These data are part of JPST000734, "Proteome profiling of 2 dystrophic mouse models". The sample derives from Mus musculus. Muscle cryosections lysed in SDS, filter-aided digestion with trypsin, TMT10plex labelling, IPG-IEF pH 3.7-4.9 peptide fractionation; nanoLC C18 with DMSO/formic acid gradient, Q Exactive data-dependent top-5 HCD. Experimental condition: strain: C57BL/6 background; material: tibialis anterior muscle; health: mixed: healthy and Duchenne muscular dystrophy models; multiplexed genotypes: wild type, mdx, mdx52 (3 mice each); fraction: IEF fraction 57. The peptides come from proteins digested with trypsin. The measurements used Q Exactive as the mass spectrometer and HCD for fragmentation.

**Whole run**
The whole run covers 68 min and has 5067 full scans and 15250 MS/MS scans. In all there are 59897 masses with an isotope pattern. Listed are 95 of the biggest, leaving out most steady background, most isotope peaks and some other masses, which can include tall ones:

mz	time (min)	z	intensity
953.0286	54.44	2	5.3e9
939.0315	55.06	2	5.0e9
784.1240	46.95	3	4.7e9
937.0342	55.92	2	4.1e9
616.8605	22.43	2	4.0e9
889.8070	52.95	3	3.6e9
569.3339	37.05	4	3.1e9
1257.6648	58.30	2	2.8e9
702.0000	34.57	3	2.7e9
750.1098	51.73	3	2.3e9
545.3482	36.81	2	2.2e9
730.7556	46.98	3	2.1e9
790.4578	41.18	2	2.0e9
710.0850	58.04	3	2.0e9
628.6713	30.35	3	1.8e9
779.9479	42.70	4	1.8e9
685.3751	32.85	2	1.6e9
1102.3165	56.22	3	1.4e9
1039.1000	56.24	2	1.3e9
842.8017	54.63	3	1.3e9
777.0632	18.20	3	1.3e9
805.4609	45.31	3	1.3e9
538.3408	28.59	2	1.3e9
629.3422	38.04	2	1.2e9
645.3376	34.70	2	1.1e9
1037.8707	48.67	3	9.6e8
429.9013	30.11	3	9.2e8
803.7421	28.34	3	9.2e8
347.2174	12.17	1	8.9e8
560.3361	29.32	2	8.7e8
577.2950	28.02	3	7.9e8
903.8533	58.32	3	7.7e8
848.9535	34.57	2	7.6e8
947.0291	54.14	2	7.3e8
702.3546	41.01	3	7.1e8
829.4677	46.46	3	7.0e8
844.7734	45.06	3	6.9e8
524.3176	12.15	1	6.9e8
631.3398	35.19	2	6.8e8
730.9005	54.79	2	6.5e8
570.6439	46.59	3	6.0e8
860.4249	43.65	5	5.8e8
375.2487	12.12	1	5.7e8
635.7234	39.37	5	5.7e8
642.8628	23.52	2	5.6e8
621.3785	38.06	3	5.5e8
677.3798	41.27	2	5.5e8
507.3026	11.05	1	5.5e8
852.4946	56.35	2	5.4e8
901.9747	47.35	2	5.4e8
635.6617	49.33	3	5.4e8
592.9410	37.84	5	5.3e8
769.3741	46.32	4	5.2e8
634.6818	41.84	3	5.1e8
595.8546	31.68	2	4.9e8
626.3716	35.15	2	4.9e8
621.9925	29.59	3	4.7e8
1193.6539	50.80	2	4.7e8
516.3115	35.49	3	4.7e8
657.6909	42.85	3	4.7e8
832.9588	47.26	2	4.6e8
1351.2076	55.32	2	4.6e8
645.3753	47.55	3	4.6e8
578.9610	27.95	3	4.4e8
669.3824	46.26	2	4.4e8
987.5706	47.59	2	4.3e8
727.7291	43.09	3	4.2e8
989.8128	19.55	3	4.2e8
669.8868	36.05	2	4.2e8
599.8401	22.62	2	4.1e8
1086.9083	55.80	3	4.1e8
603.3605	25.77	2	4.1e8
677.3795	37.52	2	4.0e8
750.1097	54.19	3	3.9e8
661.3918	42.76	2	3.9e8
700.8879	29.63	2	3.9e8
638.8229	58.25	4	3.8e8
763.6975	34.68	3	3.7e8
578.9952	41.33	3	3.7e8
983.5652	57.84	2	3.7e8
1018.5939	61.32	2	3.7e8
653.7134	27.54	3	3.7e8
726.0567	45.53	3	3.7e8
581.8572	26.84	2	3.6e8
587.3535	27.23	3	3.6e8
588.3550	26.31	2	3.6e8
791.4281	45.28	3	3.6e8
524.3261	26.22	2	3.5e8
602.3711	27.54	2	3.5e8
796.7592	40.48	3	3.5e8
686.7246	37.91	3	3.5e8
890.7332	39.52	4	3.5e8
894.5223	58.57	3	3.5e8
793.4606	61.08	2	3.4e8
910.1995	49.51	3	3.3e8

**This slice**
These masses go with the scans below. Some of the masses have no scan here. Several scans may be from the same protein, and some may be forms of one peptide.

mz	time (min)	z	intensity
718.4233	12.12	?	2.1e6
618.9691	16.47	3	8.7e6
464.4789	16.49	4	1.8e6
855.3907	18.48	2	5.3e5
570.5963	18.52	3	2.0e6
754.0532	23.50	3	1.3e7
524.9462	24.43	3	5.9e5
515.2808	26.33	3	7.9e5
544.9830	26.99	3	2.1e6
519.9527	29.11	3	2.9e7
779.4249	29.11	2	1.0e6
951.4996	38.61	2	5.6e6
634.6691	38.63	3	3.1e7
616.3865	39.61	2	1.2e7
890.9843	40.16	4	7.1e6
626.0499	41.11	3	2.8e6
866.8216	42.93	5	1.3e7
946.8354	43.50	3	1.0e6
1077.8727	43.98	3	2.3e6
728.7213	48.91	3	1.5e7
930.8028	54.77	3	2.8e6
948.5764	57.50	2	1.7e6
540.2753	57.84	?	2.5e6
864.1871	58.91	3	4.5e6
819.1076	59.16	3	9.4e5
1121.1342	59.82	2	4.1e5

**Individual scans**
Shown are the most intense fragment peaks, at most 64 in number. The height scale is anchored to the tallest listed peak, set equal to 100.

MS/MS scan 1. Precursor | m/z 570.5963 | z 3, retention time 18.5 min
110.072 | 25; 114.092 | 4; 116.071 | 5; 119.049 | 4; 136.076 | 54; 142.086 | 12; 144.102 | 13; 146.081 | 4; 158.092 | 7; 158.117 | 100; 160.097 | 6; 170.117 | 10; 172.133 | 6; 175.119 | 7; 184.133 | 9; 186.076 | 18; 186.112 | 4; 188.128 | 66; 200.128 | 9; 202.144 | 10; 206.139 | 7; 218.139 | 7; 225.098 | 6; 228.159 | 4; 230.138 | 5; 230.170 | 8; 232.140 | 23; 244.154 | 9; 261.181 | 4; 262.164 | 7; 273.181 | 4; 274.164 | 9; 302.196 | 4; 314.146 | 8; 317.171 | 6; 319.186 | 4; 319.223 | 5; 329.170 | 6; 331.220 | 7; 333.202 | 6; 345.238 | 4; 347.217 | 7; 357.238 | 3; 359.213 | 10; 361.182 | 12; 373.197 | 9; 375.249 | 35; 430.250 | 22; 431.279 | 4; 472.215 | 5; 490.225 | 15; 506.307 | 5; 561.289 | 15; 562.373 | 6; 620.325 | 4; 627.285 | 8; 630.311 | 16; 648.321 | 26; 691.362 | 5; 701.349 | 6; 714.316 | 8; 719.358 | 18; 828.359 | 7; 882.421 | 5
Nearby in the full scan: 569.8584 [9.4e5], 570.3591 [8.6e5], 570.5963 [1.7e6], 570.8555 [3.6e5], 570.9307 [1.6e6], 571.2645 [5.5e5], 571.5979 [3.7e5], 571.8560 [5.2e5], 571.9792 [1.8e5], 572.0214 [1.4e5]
Proposed peptide: [+229.1629]-EAMSAYNSHEEGR
Probability: 99%
Fragment matches:
- y1, 175.119
- y2, 232.140
- y3, 361.182
- y4, 490.225
- y5, 627.285
- y5^2+, 314.146
- y6, 714.316
- y7, 828.359
- b1, 359.213
- b2, 430.250
- b3, 561.289
- b4, 648.321
- b5, 719.358
- b6, 882.421
- y1-NH3, 158.092
- y4-H2O, 472.215
- b4-H2O, 630.311
- b5-H2O, 701.349
- a1, 331.220
- a4, 620.325
- a5, 691.362
- immonium H, 110.072
- immonium Y, 136.076
- whole tag, 230.170

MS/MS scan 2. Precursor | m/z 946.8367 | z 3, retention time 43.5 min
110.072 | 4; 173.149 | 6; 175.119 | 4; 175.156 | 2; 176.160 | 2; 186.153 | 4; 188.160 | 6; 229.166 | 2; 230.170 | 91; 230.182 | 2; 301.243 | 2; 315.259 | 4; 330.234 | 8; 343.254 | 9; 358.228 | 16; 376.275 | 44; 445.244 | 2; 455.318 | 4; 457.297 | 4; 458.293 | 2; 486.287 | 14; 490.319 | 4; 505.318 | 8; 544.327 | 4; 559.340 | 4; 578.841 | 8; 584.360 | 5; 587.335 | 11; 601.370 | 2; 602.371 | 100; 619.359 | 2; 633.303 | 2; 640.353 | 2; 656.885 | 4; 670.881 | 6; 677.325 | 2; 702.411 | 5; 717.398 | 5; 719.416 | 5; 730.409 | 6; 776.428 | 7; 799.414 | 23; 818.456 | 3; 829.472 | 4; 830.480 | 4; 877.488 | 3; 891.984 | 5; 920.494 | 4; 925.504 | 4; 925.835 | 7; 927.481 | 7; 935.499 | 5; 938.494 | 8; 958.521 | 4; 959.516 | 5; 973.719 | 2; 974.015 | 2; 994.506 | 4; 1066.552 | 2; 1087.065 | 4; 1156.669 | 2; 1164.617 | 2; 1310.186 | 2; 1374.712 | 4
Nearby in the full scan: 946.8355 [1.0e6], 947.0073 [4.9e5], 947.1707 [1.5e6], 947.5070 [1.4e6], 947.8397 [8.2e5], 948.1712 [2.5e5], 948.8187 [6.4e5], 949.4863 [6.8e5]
Proposed peptide: [+229.1629]-QQTPDK[+229.1629]PSPNM[+15.9949]FYIDPEK[+229.1629]
Probability: 99%
Fragment matches:
- y1, 376.275
- y2, 505.318
- y3, 602.371
- y4, 717.398
- y5, 830.480
- b1, 358.228
- b2, 486.287
- b3, 587.335
- b5, 799.414
- b6, 1156.669
- b6^2+, 578.841
- b8^2+, 670.881
- b10^2+, 776.428
- y3-H2O, 584.360
- a1, 330.234
- a2, 458.293
- a3, 559.340
- precursor-CH4SO^3+, 925.504
- int. K[+229.1629]P, 455.318
- whole tag, 230.170
- precursor-CH4SO^3+ 13C, 925.835

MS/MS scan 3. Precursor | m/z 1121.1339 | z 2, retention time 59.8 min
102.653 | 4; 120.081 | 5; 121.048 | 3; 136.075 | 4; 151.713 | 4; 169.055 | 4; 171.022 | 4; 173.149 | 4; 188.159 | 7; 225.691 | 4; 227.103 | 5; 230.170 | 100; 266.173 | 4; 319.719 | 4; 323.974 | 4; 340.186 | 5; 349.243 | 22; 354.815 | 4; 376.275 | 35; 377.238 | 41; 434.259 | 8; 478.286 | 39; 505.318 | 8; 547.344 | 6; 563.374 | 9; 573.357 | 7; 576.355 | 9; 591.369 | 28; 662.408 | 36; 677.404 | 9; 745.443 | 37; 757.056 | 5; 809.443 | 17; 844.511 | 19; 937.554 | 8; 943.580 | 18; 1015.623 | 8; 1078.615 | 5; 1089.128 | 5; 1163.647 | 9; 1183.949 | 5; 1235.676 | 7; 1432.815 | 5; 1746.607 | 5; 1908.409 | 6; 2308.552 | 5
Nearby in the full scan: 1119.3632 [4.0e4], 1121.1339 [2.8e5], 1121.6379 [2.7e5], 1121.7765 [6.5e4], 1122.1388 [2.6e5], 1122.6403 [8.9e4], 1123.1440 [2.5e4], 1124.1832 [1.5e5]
Proposed peptide: [+229.1629]-FTIAM[+15.9949]VVAPELFTAEK[+229.1629]
Probability: 99%
Fragment matches:
- y1, 376.275
- y2, 505.318
- y3, 576.355
- y4, 677.404
- y6, 937.554
- y8, 1163.647
- y11, 1432.815
- b1, 377.238
- b2, 478.286
- b3, 591.369
- b4, 662.408
- b5, 809.443
- b8, 1078.615
- b3-H2O, 573.357
- b5-CH4SO, 745.443
- b6-CH4SO, 844.511
- b7-CH4SO, 943.580
- a1, 349.243
- a3, 563.374
- precursor-CH4SO^2+, 1089.128
- int. PE, 227.103
- int. PEL, 340.186
- immonium F, 120.081
- whole tag, 230.170

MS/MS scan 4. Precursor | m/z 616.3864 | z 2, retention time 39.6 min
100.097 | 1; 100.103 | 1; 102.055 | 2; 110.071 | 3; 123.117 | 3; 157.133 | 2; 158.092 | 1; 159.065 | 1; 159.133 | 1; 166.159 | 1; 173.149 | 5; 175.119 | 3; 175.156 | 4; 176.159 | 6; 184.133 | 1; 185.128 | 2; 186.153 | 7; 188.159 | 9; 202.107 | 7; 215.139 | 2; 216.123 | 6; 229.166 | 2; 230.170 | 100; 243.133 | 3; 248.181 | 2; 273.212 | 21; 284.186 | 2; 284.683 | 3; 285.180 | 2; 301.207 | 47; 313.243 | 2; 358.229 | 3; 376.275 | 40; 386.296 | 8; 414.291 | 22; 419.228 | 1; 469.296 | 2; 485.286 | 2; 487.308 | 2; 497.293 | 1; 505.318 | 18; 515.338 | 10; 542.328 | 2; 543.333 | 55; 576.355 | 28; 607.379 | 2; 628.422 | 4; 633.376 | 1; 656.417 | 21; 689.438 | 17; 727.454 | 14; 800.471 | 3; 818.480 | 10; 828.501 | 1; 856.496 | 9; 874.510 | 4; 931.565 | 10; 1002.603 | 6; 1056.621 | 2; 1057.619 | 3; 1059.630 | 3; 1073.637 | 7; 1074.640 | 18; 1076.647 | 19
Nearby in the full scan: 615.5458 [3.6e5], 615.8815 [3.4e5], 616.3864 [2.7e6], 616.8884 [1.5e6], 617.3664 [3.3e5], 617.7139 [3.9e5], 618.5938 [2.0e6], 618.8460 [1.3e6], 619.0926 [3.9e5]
Proposed peptide: [+229.1629]-ALEIAEK[+229.1629]
Probability: 99%
Fragment matches:
- y1, 376.275
- y2, 505.318
- y3, 576.355
- y4, 689.438
- y5, 818.480
- y6, 931.565
- b1, 301.207
- b2, 414.291
- b3, 543.333
- b4, 656.417
- b5, 727.454
- b6, 856.496
- y2-H2O, 487.308
- y5-H2O, 800.471
- a1, 273.212
- a2, 386.296
- a3, 515.338
- a4, 628.422
- a6, 828.501
- precursor-H2O^2+, 607.379
- int. IA-CO, 157.133
- int. IA, 185.128
- int. LE-CO, 215.139
- int. LE, 243.133
- immonium E, 102.055
- whole tag, 230.170

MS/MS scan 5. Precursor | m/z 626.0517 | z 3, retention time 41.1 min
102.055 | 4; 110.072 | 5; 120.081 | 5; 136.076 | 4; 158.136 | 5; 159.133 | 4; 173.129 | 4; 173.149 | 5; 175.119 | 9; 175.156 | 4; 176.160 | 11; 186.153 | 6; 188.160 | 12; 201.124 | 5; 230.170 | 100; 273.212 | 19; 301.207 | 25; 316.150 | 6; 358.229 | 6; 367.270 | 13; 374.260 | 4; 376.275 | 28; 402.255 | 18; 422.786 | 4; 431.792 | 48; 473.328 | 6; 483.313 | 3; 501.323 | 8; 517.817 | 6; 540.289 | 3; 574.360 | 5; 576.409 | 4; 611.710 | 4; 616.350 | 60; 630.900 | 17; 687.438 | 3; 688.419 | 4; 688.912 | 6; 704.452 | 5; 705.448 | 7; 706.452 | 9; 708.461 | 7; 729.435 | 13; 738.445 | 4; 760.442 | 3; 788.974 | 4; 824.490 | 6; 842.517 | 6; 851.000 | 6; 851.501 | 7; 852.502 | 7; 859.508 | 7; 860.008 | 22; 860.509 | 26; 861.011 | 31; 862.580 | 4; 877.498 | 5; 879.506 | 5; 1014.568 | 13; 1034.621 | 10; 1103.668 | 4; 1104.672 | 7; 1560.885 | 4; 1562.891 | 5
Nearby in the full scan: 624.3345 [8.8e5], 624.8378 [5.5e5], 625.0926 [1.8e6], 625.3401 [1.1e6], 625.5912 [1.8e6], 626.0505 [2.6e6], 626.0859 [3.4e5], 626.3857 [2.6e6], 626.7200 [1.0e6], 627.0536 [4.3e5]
Proposed peptide: [+229.1629]-ATVNLLGDEK[+229.1629]K[+229.1629] isolated at M+1
Probability: 85%
Could also be: [+229.1629]-ADSLLVWEK[+229.1629]K[+229.1629], 10%
Fragment matches (best match):
- y1, 376.275
- y2^2+, 367.270
- y3, 862.580
- y3^2+, 431.792
- y5, 1034.621
- y5^2+, 517.817
- y6^2+, 574.360
- y7^2+, 630.900
- b1, 301.207
- b2, 402.255
- b3, 501.323
- y3-H2O^2+, 422.786
- b3-H2O, 483.313
- a1, 273.212
- a2, 374.260
- a3, 473.328
- immonium E, 102.055
- whole tag, 230.170

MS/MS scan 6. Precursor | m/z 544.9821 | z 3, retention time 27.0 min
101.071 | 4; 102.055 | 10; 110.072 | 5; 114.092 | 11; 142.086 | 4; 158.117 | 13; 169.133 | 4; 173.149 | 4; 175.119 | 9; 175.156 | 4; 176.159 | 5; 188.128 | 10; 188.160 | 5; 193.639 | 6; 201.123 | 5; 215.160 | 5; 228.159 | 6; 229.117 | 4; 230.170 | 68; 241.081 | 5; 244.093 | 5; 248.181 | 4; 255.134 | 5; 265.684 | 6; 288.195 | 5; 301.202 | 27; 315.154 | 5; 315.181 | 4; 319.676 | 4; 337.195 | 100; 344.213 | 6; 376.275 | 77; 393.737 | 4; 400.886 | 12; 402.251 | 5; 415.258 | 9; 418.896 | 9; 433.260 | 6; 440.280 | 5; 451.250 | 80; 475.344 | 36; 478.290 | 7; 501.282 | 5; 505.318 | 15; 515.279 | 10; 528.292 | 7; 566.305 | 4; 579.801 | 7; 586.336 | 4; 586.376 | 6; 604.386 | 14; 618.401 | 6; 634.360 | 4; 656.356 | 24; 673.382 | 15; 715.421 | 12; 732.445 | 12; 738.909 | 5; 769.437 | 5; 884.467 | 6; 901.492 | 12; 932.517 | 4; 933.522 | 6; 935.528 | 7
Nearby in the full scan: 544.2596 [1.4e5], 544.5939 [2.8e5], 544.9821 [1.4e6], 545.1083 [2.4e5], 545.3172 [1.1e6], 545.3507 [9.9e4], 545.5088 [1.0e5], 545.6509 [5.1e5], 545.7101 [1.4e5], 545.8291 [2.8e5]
Proposed peptide: [+229.1629]-RATDLDQEVK[+229.1629]
Probability: 99%
Fragment matches:
- y1, 376.275
- y2, 475.344
- y3, 604.386
- y4, 732.445
- b1^2+, 193.639
- b4, 673.382
- b4^2+, 337.195
- b5^2+, 393.737
- b6, 901.492
- b6^2+, 451.250
- b7^2+, 515.279
- b8^2+, 579.801
- y3-H2O, 586.376
- y4-NH3, 715.421
- b2-NH3, 440.280
- b4-NH3, 656.356
- b5-NH3, 769.437
- b6-NH3, 884.467
- int. DL-CO, 201.123
- int. DL, 229.117
- int. DQ, 244.093
- immonium Q, 101.071
- immonium E, 102.055
- whole tag, 230.170

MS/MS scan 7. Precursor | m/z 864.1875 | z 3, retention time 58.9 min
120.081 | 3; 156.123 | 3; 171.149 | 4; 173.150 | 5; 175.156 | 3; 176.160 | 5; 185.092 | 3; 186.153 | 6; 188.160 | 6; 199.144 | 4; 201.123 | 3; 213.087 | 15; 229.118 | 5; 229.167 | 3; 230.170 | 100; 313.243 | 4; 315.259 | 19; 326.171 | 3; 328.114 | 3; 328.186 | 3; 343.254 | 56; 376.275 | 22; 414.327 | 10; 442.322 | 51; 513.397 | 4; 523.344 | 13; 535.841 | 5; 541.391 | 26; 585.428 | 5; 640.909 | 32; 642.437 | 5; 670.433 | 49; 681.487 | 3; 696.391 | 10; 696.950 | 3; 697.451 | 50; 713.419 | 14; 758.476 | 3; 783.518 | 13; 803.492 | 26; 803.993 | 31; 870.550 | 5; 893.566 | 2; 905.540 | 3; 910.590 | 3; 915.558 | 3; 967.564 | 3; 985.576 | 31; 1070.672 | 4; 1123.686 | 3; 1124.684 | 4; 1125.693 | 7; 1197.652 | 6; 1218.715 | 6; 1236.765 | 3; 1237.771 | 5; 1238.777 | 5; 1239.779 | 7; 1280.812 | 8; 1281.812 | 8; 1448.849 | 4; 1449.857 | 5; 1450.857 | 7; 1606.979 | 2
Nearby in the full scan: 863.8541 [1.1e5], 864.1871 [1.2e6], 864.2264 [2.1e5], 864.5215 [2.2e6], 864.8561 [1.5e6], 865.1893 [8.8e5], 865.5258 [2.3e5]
Proposed peptide: [+229.1629]-LVVEISDPDLPLK[+229.1629]W[+3.9949]FK[+229.1629]
Probability: 90%
Fragment matches:
- y1, 376.275
- y2, 523.344
- y3, 713.419
- y4, 1070.672
- y4^2+, 535.841
- y6, 1280.812
- y6^2+, 640.909
- y7^2+, 697.451
- y9^2+, 803.492
- b1, 343.254
- b2, 442.322
- b3, 541.391
- b4, 670.433
- b5, 783.518
- b6, 870.550
- b7, 985.576
- b9, 1197.652
- y3-NH3, 696.391
- b7-H2O, 967.564
- a1, 315.259
- a2, 414.327
- a3, 513.397
- a4, 642.437
- int. VV-CO, 171.149
- int. DP-CO, 185.092
- int. VV, 199.144
- int. IS, 201.123
- int. DP, 213.087
- int. VE, 229.118
- int. PDL, 326.171
- int. DPD, 328.114
- int. VVE, 328.186
- int. LPLK[+229.1629], 681.487
- int. PLK[+229.1629]W[+3.9949], 758.476
- int. PDLPLK[+229.1629], 893.566
- int. PLK[+229.1629]W[+3.9949]F, 905.540
- immonium F, 120.081
- whole tag, 230.170
- y9^2+ 13C, 803.993
- y6 13C, 1281.812

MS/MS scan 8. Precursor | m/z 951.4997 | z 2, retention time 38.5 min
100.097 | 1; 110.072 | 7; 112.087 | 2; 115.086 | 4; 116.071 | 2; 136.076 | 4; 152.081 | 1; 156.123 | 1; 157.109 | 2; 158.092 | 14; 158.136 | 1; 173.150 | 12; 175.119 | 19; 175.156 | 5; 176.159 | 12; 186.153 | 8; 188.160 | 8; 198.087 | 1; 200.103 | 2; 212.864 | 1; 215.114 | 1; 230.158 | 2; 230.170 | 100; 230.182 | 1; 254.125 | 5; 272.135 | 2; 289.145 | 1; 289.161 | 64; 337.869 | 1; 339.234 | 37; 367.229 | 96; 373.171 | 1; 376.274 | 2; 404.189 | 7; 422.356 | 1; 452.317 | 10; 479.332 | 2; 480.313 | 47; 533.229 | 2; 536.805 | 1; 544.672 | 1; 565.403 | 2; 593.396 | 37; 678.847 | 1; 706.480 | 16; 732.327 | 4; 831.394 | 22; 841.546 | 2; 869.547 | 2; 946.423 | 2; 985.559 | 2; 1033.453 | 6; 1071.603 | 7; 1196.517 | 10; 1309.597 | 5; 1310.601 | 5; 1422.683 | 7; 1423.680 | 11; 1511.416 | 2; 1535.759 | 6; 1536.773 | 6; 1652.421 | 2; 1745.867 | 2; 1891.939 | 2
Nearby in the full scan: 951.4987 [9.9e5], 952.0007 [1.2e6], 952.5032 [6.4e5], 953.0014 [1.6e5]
Proposed peptide: [+229.1629]-HILIYSDVAQEDGGR
Probability: 99%
Fragment matches:
- y1, 175.119
- y3, 289.161
- y4, 404.189
- y5, 533.229
- y7, 732.327
- y8, 831.394
- y9, 946.423
- y10, 1033.453
- y11, 1196.517
- y12, 1309.597
- y13, 1422.683
- y14, 1535.759
- b1, 367.229
- b2, 480.313
- b3, 593.396
- b4, 706.480
- b5, 869.547
- b7, 1071.603
- y1-H2O, 157.109
- y1-NH3, 158.092
- y2-NH3, 215.114
- y3-NH3, 272.135
- a1, 339.234
- a2, 452.317
- a3, 565.403
- a5, 841.546
- int. AQ, 200.103
- int. SDVA, 373.171
- immonium H, 110.072
- immonium R-NH3, 112.087
- immonium Y, 136.076
- whole tag, 230.170
- y12 13C, 1310.601
- y13 13C, 1423.680
- y14 13C, 1536.773

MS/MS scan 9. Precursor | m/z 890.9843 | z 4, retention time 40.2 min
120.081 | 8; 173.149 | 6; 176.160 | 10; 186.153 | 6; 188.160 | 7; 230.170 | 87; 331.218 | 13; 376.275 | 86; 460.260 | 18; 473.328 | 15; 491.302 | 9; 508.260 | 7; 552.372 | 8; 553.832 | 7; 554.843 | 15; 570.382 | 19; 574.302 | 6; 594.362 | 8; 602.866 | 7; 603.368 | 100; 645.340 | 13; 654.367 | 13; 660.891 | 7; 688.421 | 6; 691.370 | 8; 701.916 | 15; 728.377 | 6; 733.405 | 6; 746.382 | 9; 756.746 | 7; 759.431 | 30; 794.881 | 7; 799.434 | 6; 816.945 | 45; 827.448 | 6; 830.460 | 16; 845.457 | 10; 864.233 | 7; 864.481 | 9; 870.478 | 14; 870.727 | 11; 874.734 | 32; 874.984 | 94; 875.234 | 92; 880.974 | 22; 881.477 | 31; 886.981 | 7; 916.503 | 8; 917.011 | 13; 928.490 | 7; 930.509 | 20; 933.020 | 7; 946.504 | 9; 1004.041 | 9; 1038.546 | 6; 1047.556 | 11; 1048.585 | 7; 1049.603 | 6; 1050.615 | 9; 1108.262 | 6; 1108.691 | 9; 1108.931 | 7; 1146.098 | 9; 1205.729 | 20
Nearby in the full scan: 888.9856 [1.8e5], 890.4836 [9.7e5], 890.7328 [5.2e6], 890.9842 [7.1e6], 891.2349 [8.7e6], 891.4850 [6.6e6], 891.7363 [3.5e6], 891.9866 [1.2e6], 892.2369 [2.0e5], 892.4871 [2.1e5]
Proposed peptide: unassigned

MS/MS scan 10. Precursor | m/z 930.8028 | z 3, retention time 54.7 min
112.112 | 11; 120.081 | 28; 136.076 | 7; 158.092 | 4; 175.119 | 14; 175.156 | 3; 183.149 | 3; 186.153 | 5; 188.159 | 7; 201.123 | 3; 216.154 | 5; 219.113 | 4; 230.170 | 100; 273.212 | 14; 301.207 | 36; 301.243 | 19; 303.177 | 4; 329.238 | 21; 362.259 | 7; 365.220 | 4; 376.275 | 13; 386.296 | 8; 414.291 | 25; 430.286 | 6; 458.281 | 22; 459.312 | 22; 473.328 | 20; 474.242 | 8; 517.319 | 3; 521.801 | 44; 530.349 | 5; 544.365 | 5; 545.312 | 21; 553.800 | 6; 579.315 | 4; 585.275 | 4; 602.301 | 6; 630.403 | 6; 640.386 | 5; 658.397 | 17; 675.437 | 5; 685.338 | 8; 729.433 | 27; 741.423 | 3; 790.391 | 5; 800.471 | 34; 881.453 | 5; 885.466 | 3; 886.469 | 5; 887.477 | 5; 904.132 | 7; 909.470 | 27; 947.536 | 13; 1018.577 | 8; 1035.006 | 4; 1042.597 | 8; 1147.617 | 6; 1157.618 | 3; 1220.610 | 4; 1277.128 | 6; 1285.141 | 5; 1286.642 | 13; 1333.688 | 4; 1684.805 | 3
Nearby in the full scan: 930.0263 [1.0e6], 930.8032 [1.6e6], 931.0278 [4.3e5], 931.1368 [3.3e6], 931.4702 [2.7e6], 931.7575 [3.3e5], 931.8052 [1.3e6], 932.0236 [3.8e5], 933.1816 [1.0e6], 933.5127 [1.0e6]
Proposed peptide: [+229.1629]-VESLAAFAEC[+57.0215]YVDK[+229.1629]M[+15.9949]QGNQR
Probability: 99%
Fragment matches:
- y1, 175.119
- y2, 303.177
- y4, 474.242
- y5, 602.301
- y7^2+, 553.800
- b1, 329.238
- b2, 458.281
- b3, 545.312
- b4, 658.397
- b5, 729.433
- b6, 800.471
- b7, 947.536
- b8, 1018.577
- b9, 1147.617
- b13, 1684.805
- y1-NH3, 158.092
- y5-NH3, 585.275
- y6-CH4SO, 685.338
- y7-CH4SO, 1042.597
- y7-CH4SO^2+, 521.801
- y8-CH4SO, 1157.618
- b4-H2O, 640.386
- a1, 301.243
- a2, 430.286
- a3, 517.319
- a4, 630.403
- precursor-CH4SO^3+, 909.470
- immonium F, 120.081
- immonium Y, 136.076
- whole tag, 230.170

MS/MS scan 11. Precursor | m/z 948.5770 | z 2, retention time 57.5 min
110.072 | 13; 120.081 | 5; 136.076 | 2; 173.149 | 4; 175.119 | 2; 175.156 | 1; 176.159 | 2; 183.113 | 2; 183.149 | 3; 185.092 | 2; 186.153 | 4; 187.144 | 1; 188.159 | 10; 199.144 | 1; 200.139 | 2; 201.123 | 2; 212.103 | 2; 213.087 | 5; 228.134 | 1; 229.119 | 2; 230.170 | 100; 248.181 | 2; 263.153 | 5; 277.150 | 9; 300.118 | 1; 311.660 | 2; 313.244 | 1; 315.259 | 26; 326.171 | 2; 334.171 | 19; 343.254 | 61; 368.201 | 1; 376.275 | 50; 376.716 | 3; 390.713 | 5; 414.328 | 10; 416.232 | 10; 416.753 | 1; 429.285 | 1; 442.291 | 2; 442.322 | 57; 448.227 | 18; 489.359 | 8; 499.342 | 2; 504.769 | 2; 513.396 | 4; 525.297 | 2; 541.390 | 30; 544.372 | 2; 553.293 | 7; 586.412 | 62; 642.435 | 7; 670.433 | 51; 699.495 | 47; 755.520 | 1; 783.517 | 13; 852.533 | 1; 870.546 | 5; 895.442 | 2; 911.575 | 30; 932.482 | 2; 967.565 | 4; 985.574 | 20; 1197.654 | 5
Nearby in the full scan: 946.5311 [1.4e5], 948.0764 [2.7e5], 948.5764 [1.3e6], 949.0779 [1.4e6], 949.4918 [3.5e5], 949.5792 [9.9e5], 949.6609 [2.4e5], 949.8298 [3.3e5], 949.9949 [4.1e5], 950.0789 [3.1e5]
Against scan 7, the neutral mass is about 694.40 Da lighter. The peaks in common include that scan's b2, b3, b4, b5, b6, b7, b9 and y1. Shifted by that mass: scan 7's y6 to 586.412 (y3 here).
Proposed peptide: [+229.1629]-LVVEISDPDLPLK[+229.1629]
Probability: 99%
Fragment matches:
- y1, 376.275
- y2, 489.359
- y3, 586.412
- y4, 699.495
- y6, 911.575
- b1, 343.254
- b2, 442.322
- b3, 541.390
- b4, 670.433
- b5, 783.517
- b6, 870.546
- b7, 985.574
- b9, 1197.654
- b6-H2O, 852.533
- b7-H2O, 967.565
- a1, 315.259
- a2, 414.328
- a3, 513.396
- a4, 642.435
- a5, 755.520
- int. IS-H2O, 183.113
- int. DP-CO, 185.092
- int. VV, 199.144
- int. IS, 201.123
- int. DP, 213.087
- int. VE, 229.119
- int. SDP, 300.118
- int. PDL, 326.171
- whole tag, 230.170

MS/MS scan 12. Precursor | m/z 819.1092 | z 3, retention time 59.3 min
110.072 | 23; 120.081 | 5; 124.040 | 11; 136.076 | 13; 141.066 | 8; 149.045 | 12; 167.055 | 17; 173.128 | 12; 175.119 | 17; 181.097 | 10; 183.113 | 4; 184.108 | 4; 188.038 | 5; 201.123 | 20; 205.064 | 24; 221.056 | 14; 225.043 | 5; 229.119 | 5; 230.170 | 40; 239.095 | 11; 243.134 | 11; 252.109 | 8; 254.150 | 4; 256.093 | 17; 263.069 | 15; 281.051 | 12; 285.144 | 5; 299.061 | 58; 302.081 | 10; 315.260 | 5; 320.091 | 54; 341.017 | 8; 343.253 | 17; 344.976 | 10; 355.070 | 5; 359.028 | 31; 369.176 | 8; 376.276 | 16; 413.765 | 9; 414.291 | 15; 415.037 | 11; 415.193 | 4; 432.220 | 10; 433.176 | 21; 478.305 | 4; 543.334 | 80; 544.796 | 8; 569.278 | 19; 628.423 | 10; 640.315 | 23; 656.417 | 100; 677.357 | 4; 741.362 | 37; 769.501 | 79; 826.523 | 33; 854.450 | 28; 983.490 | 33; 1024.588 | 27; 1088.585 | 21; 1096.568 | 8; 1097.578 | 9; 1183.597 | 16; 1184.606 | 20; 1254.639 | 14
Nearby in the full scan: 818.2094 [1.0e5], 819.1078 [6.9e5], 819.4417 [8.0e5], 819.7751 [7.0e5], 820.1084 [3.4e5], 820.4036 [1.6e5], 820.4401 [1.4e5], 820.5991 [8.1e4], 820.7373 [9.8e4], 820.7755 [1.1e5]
Proposed peptide: [+229.1629]-IAELLGM[+15.9949]DLASLEITAHNE[+14.0157]R
Probability: 90%
Fragment matches:
- y1, 175.119
- y3, 432.220
- y4, 569.278
- y4^2+, 285.144
- y5, 640.315
- y6, 741.362
- y7, 854.450
- y8, 983.490
- y9, 1096.568
- y10, 1183.597
- y11, 1254.639
- b1, 343.253
- b2, 414.291
- b3, 543.334
- b4, 656.417
- b5, 769.501
- b6, 826.523
- b8, 1088.585
- y3-NH3, 415.193
- b8-CH4SO, 1024.588
- a1, 315.260
- a4, 628.423
- int. SL-CO, 173.128
- int. SL-H2O, 183.113
- int. SL, 201.123
- int. GM[+15.9949], 205.064
- int. DL, 229.119
- int. EL, 243.134
- int. HN, 252.109
- int. M[+15.9949]D, 263.069
- int. GM[+15.9949]D, 320.091
- int. LGM[+15.9949]D, 433.176
- immonium H, 110.072
- whole tag, 230.170
- y9 13C, 1097.578
- y10 13C, 1184.606

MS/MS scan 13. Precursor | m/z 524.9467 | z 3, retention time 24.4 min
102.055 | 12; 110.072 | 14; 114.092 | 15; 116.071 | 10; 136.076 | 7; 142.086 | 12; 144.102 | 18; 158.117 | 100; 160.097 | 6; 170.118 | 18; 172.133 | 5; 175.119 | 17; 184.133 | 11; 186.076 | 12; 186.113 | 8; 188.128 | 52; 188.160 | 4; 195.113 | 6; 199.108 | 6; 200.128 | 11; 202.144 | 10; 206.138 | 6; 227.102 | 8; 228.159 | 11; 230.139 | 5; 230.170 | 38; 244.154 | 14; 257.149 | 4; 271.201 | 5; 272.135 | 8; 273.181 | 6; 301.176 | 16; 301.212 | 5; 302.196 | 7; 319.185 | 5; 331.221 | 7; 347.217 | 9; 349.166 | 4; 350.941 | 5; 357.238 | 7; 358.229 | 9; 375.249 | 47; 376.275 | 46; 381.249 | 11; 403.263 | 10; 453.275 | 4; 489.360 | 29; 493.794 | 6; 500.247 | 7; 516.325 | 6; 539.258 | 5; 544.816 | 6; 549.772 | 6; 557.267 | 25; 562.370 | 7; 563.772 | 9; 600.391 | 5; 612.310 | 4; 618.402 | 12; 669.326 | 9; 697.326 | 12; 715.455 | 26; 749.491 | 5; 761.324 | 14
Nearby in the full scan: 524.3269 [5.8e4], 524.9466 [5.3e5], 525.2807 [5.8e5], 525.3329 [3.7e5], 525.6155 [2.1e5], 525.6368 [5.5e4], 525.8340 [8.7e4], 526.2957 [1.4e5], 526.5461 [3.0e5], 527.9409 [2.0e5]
Proposed peptide: RDVEGM[+15.9949]GPPEIK[+229.1629]
Probability: 99%
Fragment matches:
- y1, 376.275
- y2, 489.360
- y3, 618.402
- y4, 715.455
- y4^2+, 358.229
- b2, 272.135
- b4, 500.247
- b5, 557.267
- b7, 761.324
- y3-H2O, 600.391
- b5-H2O, 539.258
- b7-CH4SO, 697.326
- immonium E, 102.055
- whole tag, 230.170

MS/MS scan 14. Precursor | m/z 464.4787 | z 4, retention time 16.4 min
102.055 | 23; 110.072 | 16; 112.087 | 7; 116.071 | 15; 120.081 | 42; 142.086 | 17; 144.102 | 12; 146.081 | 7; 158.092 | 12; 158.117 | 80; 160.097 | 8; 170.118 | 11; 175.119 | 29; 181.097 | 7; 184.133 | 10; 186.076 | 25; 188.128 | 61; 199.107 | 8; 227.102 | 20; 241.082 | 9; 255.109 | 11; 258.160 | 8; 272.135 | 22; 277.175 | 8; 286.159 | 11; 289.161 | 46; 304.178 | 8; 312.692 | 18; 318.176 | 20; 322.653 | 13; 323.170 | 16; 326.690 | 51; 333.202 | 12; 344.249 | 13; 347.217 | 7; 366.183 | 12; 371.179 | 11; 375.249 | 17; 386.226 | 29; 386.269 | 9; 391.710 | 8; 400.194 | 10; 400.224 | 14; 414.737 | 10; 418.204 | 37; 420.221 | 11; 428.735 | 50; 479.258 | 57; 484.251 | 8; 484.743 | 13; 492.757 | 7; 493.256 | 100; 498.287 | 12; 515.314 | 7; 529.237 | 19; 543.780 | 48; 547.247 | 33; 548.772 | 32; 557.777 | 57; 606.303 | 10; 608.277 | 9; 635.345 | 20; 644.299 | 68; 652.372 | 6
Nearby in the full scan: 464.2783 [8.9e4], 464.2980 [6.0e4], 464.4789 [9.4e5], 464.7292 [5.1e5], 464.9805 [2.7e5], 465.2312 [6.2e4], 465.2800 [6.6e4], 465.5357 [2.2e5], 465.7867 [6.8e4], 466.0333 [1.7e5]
Proposed peptide: [+229.1629]-REHFGEEPPEENR
Probability: 99%
Fragment matches:
- y1, 175.119
- y2, 289.161
- y3, 418.204
- y4, 547.247
- y5, 644.299
- y5^2+, 322.653
- y6^2+, 371.179
- b1, 386.269
- b2, 515.314
- b2^2+, 258.160
- b3, 652.372
- b3^2+, 326.690
- b4^2+, 400.224
- b5^2+, 428.735
- b5^3+, 286.159
- b6^2+, 493.256
- b7^2+, 557.777
- b8^2+, 606.303
- y1-NH3, 158.092
- y2-NH3, 272.135
- y3-H2O, 400.194
- y4-H2O, 529.237
- b2-NH3, 498.287
- b3-NH3, 635.345
- b3-NH3^2+, 318.176
- b4-NH3^2+, 391.710
- b5-NH3^2+, 420.221
- b6-H2O^2+, 484.251
- b6-NH3^2+, 484.743
- b7-H2O^2+, 548.772
- int. EP-CO, 199.107
- int. EP, 227.102
- immonium E, 102.055
- immonium H, 110.072
- immonium R-NH3, 112.087
- immonium F, 120.081

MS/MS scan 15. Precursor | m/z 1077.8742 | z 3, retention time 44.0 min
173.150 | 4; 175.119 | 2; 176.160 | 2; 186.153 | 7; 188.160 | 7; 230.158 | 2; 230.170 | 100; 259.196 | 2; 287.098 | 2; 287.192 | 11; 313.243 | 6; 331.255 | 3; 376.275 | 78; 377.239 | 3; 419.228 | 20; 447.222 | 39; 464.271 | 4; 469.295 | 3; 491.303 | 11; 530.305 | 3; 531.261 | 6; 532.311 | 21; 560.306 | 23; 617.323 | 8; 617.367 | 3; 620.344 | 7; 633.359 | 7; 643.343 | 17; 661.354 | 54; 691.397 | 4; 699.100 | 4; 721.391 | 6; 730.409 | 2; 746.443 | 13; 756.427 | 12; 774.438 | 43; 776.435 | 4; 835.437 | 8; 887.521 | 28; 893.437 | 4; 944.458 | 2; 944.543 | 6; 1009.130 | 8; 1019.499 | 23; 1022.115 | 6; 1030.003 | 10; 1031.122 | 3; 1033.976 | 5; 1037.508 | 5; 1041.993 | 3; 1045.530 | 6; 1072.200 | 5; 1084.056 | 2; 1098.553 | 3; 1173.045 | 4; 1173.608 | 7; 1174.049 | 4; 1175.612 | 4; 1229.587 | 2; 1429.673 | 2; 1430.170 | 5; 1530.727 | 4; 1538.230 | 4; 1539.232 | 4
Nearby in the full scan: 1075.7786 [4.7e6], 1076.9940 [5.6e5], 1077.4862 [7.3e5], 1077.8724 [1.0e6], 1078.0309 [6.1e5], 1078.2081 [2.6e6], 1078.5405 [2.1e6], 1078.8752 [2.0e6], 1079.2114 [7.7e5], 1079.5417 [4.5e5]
Proposed peptide: [+229.1629]-GC[+57.0215]ITIIGGGDTATC[+57.0215]C[+57.0215]AK[+229.1629]W[+15.9949]NTEDK[+229.1629]
Probability: 90%
Fragment matches:
- y1, 376.275
- y2, 491.303
- y3, 620.344
- y4, 721.391
- y5, 835.437
- y6, 1037.508
- y10^2+, 893.437
- y13^2+, 1030.003
- y17^2+, 1173.045
- y18^2+, 1229.587
- b1, 287.192
- b2, 447.222
- b3, 560.306
- b4, 661.354
- b5, 774.438
- b6, 887.521
- b7, 944.543
- b10, 1173.608
- y6-H2O, 1019.499
- b4-H2O, 643.343
- b5-H2O, 756.427
- a1, 259.196
- a2, 419.228
- a3, 532.311
- a4, 633.359
- a5, 746.443
- precursor-NH3^3+, 1072.200
- int. GGGD, 287.098
- whole tag, 230.170

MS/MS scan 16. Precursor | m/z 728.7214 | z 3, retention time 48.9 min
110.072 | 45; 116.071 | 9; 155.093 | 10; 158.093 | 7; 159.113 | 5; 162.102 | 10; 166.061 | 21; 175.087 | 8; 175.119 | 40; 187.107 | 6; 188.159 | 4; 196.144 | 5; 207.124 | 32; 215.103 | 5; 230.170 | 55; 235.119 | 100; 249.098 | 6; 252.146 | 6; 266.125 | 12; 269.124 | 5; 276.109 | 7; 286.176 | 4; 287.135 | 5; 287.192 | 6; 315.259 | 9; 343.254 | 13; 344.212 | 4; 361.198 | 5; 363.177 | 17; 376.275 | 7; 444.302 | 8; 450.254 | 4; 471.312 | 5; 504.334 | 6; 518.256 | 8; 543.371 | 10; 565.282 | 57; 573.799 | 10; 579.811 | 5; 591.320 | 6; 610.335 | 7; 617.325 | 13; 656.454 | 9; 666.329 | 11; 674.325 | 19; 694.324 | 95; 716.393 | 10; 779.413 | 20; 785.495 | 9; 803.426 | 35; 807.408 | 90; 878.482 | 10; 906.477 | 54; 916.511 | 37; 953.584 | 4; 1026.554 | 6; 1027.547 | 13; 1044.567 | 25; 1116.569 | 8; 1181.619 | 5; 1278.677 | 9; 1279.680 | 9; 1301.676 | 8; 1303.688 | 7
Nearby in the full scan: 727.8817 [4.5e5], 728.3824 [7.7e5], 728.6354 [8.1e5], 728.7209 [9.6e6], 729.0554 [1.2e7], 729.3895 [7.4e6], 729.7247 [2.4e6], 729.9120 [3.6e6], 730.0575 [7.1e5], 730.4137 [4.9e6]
Proposed peptide: [+229.1629]-GYDELVPHQISVVAE[+14.0157]ER
Probability: 75%
Could also be: [+229.1629]-GYDELVPHQISVVAEE[+14.0157]R, 15%
Fragment matches (best match):
- y1, 175.119
- y4, 518.256
- y5, 617.325
- y6, 716.393
- y7, 803.426
- y8, 916.511
- y9, 1044.567
- y10, 1181.619
- y10^2+, 591.320
- y11, 1278.677
- b1, 287.192
- b2, 450.254
- b3, 565.282
- b4, 694.324
- b5, 807.408
- b6, 906.477
- y1-NH3, 158.093
- y2-NH3, 287.135
- y9-H2O, 1026.554
- y9-NH3, 1027.547
- a4, 666.329
- a5, 779.413
- a6, 878.482
- int. SV-CO, 159.113
- int. SV, 187.107
- int. PH-CO, 207.124
- int. AE[+14.0157], 215.103
- int. PH, 235.119
- int. HQ, 266.125
- int. SVV, 286.176
- int. PHQ, 363.177
- immonium H, 110.072
- whole tag, 230.170
- y11 13C, 1279.680

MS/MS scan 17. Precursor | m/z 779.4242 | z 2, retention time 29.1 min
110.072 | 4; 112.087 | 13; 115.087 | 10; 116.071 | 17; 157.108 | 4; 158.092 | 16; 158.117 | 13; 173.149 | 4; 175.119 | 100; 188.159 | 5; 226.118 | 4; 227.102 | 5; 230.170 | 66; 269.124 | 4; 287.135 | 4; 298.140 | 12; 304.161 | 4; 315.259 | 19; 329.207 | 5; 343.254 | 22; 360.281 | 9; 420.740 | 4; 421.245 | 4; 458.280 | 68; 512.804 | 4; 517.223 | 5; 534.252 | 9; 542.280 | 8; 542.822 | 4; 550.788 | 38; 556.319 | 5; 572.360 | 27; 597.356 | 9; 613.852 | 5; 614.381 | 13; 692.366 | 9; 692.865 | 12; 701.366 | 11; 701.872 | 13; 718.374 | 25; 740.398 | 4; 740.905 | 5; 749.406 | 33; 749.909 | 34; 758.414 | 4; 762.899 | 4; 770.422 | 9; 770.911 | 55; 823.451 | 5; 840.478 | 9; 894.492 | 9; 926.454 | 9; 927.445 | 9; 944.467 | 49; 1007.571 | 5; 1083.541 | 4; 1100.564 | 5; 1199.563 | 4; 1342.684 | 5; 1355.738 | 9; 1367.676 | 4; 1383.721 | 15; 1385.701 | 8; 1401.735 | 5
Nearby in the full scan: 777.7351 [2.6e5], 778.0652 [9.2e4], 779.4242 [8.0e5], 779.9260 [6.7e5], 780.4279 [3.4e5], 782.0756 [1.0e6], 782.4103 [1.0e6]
Proposed peptide: [+229.1629]-IDRPEAISE[+14.0157]ER
Probability: 90%
Fragment matches:
- y1, 175.119
- y2, 304.161
- y4, 534.252
- y6, 718.374
- y8, 944.467
- y9, 1100.564
- y9^2+, 550.788
- b1, 343.254
- b2, 458.280
- b3, 614.381
- b5, 840.478
- b5^2+, 420.740
- b7^2+, 512.804
- b8^2+, 556.319
- b10, 1383.721
- b10^2+, 692.366
- y1-H2O, 157.108
- y1-NH3, 158.092
- y2-NH3, 287.135
- y4-NH3, 517.223
- y8-H2O, 926.454
- y8-NH3, 927.445
- y9-NH3, 1083.541
- y9-NH3^2+, 542.280
- b3-NH3, 597.356
- b5-NH3, 823.451
- b6-NH3, 894.492
- b7-NH3, 1007.571
- a1, 315.259
- a10, 1355.738
- precursor-H2O^2+, 770.422
- precursor-NH3^2+, 770.911
- int. PE, 227.102
- int. PEA, 298.140
- immonium R-NH3, 112.087
- whole tag, 230.170
- b10^2+ 13C, 692.865

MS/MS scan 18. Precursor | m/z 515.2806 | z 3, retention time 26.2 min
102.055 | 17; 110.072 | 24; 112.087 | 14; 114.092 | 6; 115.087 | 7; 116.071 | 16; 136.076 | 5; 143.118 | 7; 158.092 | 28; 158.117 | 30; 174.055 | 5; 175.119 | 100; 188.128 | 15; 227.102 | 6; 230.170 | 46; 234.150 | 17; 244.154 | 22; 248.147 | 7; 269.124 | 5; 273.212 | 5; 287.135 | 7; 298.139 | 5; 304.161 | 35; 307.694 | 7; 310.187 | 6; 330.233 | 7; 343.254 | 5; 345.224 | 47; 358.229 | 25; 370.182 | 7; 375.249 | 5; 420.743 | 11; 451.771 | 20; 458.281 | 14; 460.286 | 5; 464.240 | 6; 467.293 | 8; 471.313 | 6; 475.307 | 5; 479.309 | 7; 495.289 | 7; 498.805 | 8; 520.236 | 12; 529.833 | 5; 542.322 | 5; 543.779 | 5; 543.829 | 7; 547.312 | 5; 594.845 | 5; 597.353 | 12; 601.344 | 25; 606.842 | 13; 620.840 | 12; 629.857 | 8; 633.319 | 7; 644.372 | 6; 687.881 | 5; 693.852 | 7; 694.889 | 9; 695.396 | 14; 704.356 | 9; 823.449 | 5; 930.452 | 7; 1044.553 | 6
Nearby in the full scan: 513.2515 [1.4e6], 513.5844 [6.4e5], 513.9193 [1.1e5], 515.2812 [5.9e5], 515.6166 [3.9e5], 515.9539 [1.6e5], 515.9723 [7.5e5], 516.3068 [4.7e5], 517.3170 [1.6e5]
Relative to scan 17, the neutral mass is about 14.01 Da lighter. The peaks in common include that scan's b1, b2, b5^2+, y1 and y2. Moved by the same mass, divided by the ion's charge: scan 17's y4 to 520.236, y6 to 704.356, y8 to 930.452, y9^2+ to 543.779.
Proposed peptide: [+229.1629]-IDRPEAISEER
Probability: 99%
Fragment matches:
- y1, 175.119
- y2, 304.161
- y4, 520.236
- y5, 633.319
- y6, 704.356
- y8, 930.452
- y9^2+, 543.779
- b1, 343.254
- b2, 458.281
- b3^2+, 307.694
- b5^2+, 420.743
- b9^2+, 620.840
- y1-NH3, 158.092
- y2-NH3, 287.135
- b3-NH3, 597.353
- b5-NH3, 823.449
- b8-H2O^2+, 547.312
- int. PEA, 298.139
- immonium E, 102.055
- immonium R-NH3, 112.087
- whole tag, 230.170

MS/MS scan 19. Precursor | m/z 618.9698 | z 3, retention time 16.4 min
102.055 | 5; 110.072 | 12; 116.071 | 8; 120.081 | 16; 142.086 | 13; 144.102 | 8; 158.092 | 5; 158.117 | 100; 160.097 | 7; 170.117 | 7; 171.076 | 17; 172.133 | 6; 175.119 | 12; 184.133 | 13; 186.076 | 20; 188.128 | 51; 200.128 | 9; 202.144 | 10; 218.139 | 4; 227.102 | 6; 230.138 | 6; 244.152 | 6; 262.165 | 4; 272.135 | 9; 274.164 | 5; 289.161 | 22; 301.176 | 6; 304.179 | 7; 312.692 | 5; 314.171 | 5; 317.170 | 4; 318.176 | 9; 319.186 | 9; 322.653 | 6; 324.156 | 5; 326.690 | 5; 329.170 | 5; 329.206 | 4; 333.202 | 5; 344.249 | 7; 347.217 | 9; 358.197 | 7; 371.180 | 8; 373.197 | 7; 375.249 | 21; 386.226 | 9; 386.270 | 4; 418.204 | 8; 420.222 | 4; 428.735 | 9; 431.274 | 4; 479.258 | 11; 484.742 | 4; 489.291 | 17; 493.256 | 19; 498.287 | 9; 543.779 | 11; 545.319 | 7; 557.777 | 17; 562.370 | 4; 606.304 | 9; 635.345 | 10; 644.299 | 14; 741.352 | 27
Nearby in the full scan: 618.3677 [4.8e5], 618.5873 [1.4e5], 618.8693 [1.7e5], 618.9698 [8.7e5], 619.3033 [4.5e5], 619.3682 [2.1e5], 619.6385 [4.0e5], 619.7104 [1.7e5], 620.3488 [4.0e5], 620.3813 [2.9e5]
The same neutral mass as scan 14, in a different charge state and at about the same time. The peaks in common include that scan's b7^2+, b8^2+, y1, y2, y3, y5, y5^2+ and y6^2+.
Proposed peptide: [+229.1629]-REHFGEEPPEENR
Probability: 99%
Fragment matches:
- y1, 175.119
- y2, 289.161
- y3, 418.204
- y5, 644.299
- y5^2+, 322.653
- y6, 741.352
- y6^2+, 371.180
- b1, 386.270
- b3^2+, 326.690
- b5^2+, 428.735
- b6^2+, 493.256
- b7^2+, 557.777
- b8^2+, 606.304
- y1-NH3, 158.092
- y2-NH3, 272.135
- b2-NH3, 498.287
- b3-NH3, 635.345
- b3-NH3^2+, 318.176
- b5-NH3^2+, 420.222
- b6-NH3^2+, 484.742
- int. EPP, 324.156
- immonium E, 102.055
- immonium H, 110.072
- immonium F, 120.081

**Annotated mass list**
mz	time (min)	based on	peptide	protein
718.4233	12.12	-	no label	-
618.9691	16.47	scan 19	[+229.1629]-REHFGEEPPEENR	Ryr1
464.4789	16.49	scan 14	[+229.1629]-REHFGEEPPEENR	Ryr1
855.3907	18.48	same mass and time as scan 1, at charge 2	[+229.1629]-EAMSAYNSHEEGR	Agl
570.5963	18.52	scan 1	[+229.1629]-EAMSAYNSHEEGR	Agl
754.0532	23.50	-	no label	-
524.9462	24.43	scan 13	RDVEGM[+15.9949]GPPEIK[+229.1629]	Ryr1
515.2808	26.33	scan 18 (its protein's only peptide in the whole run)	[+229.1629]-IDRPEAISEER	Sar1b (rests on one peptide)
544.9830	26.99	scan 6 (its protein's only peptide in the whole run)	[+229.1629]-RATDLDQEVK[+229.1629]	Cand2 (rests on one peptide)
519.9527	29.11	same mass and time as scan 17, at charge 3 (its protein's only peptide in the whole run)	[+229.1629]-IDRPEAISE[+14.0157]ER	Sar1b (rests on one peptide)
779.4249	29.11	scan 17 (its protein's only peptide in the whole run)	[+229.1629]-IDRPEAISE[+14.0157]ER	Sar1b (rests on one peptide)
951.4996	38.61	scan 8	[+229.1629]-HILIYSDVAQEDGGR	Mybpc2
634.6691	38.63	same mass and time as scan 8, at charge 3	[+229.1629]-HILIYSDVAQEDGGR	Mybpc2
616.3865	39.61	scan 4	[+229.1629]-ALEIAEK[+229.1629]	Agl
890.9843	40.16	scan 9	no label	-
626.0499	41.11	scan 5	[+229.1629]-ATVNLLGDEK[+229.1629]K[+229.1629] isolated at M+1	-
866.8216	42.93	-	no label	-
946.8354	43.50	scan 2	[+229.1629]-QQTPDK[+229.1629]PSPNM[+15.9949]FYIDPEK[+229.1629]	Cdh13
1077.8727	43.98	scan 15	[+229.1629]-GC[+57.0215]ITIIGGGDTATC[+57.0215]C[+57.0215]AK[+229.1629]W[+15.9949]NTEDK[+229.1629]	Pgk1
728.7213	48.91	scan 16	[+229.1629]-GYDELVPHQISVVAE[+14.0157]ER (site uncertain)	Agl
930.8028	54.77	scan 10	[+229.1629]-VESLAAFAEC[+57.0215]YVDK[+229.1629]M[+15.9949]QGNQR	Ryr1
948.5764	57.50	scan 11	[+229.1629]-LVVEISDPDLPLK[+229.1629]	Mybpc2
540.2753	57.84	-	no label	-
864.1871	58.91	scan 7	[+229.1629]-LVVEISDPDLPLK[+229.1629]W[+3.9949]FK[+229.1629]	Mybpc2
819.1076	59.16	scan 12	[+229.1629]-IAELLGM[+15.9949]DLASLEITAHNE[+14.0157]R	Ryr1
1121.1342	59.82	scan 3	[+229.1629]-FTIAM[+15.9949]VVAPELFTAEK[+229.1629]	Agl

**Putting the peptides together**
- Scans 1, 3, 4 and 16: 4 peptides of Glycogen debranching enzyme (Agl, F8VPN4). These scans cover residues 579-591, 659-675, 1381-1396 and 1400-1406 of its 1532 residues.
- Scans 7, 8 and 11: 3 peptides of Myosin-binding protein C, fast-type (Mybpc2, Q5XKE0). These scans cover residues 271-286 and 399-413 of its 1136 residues.
- Scans 10, 12, 13, 14 and 19: 4 peptides of Ryanodine receptor 1 (Ryr1, E9PZQ0). These scans cover residues 330-341, 1956-1975, 2404-2416 and 4735-4754 of its 5035 residues.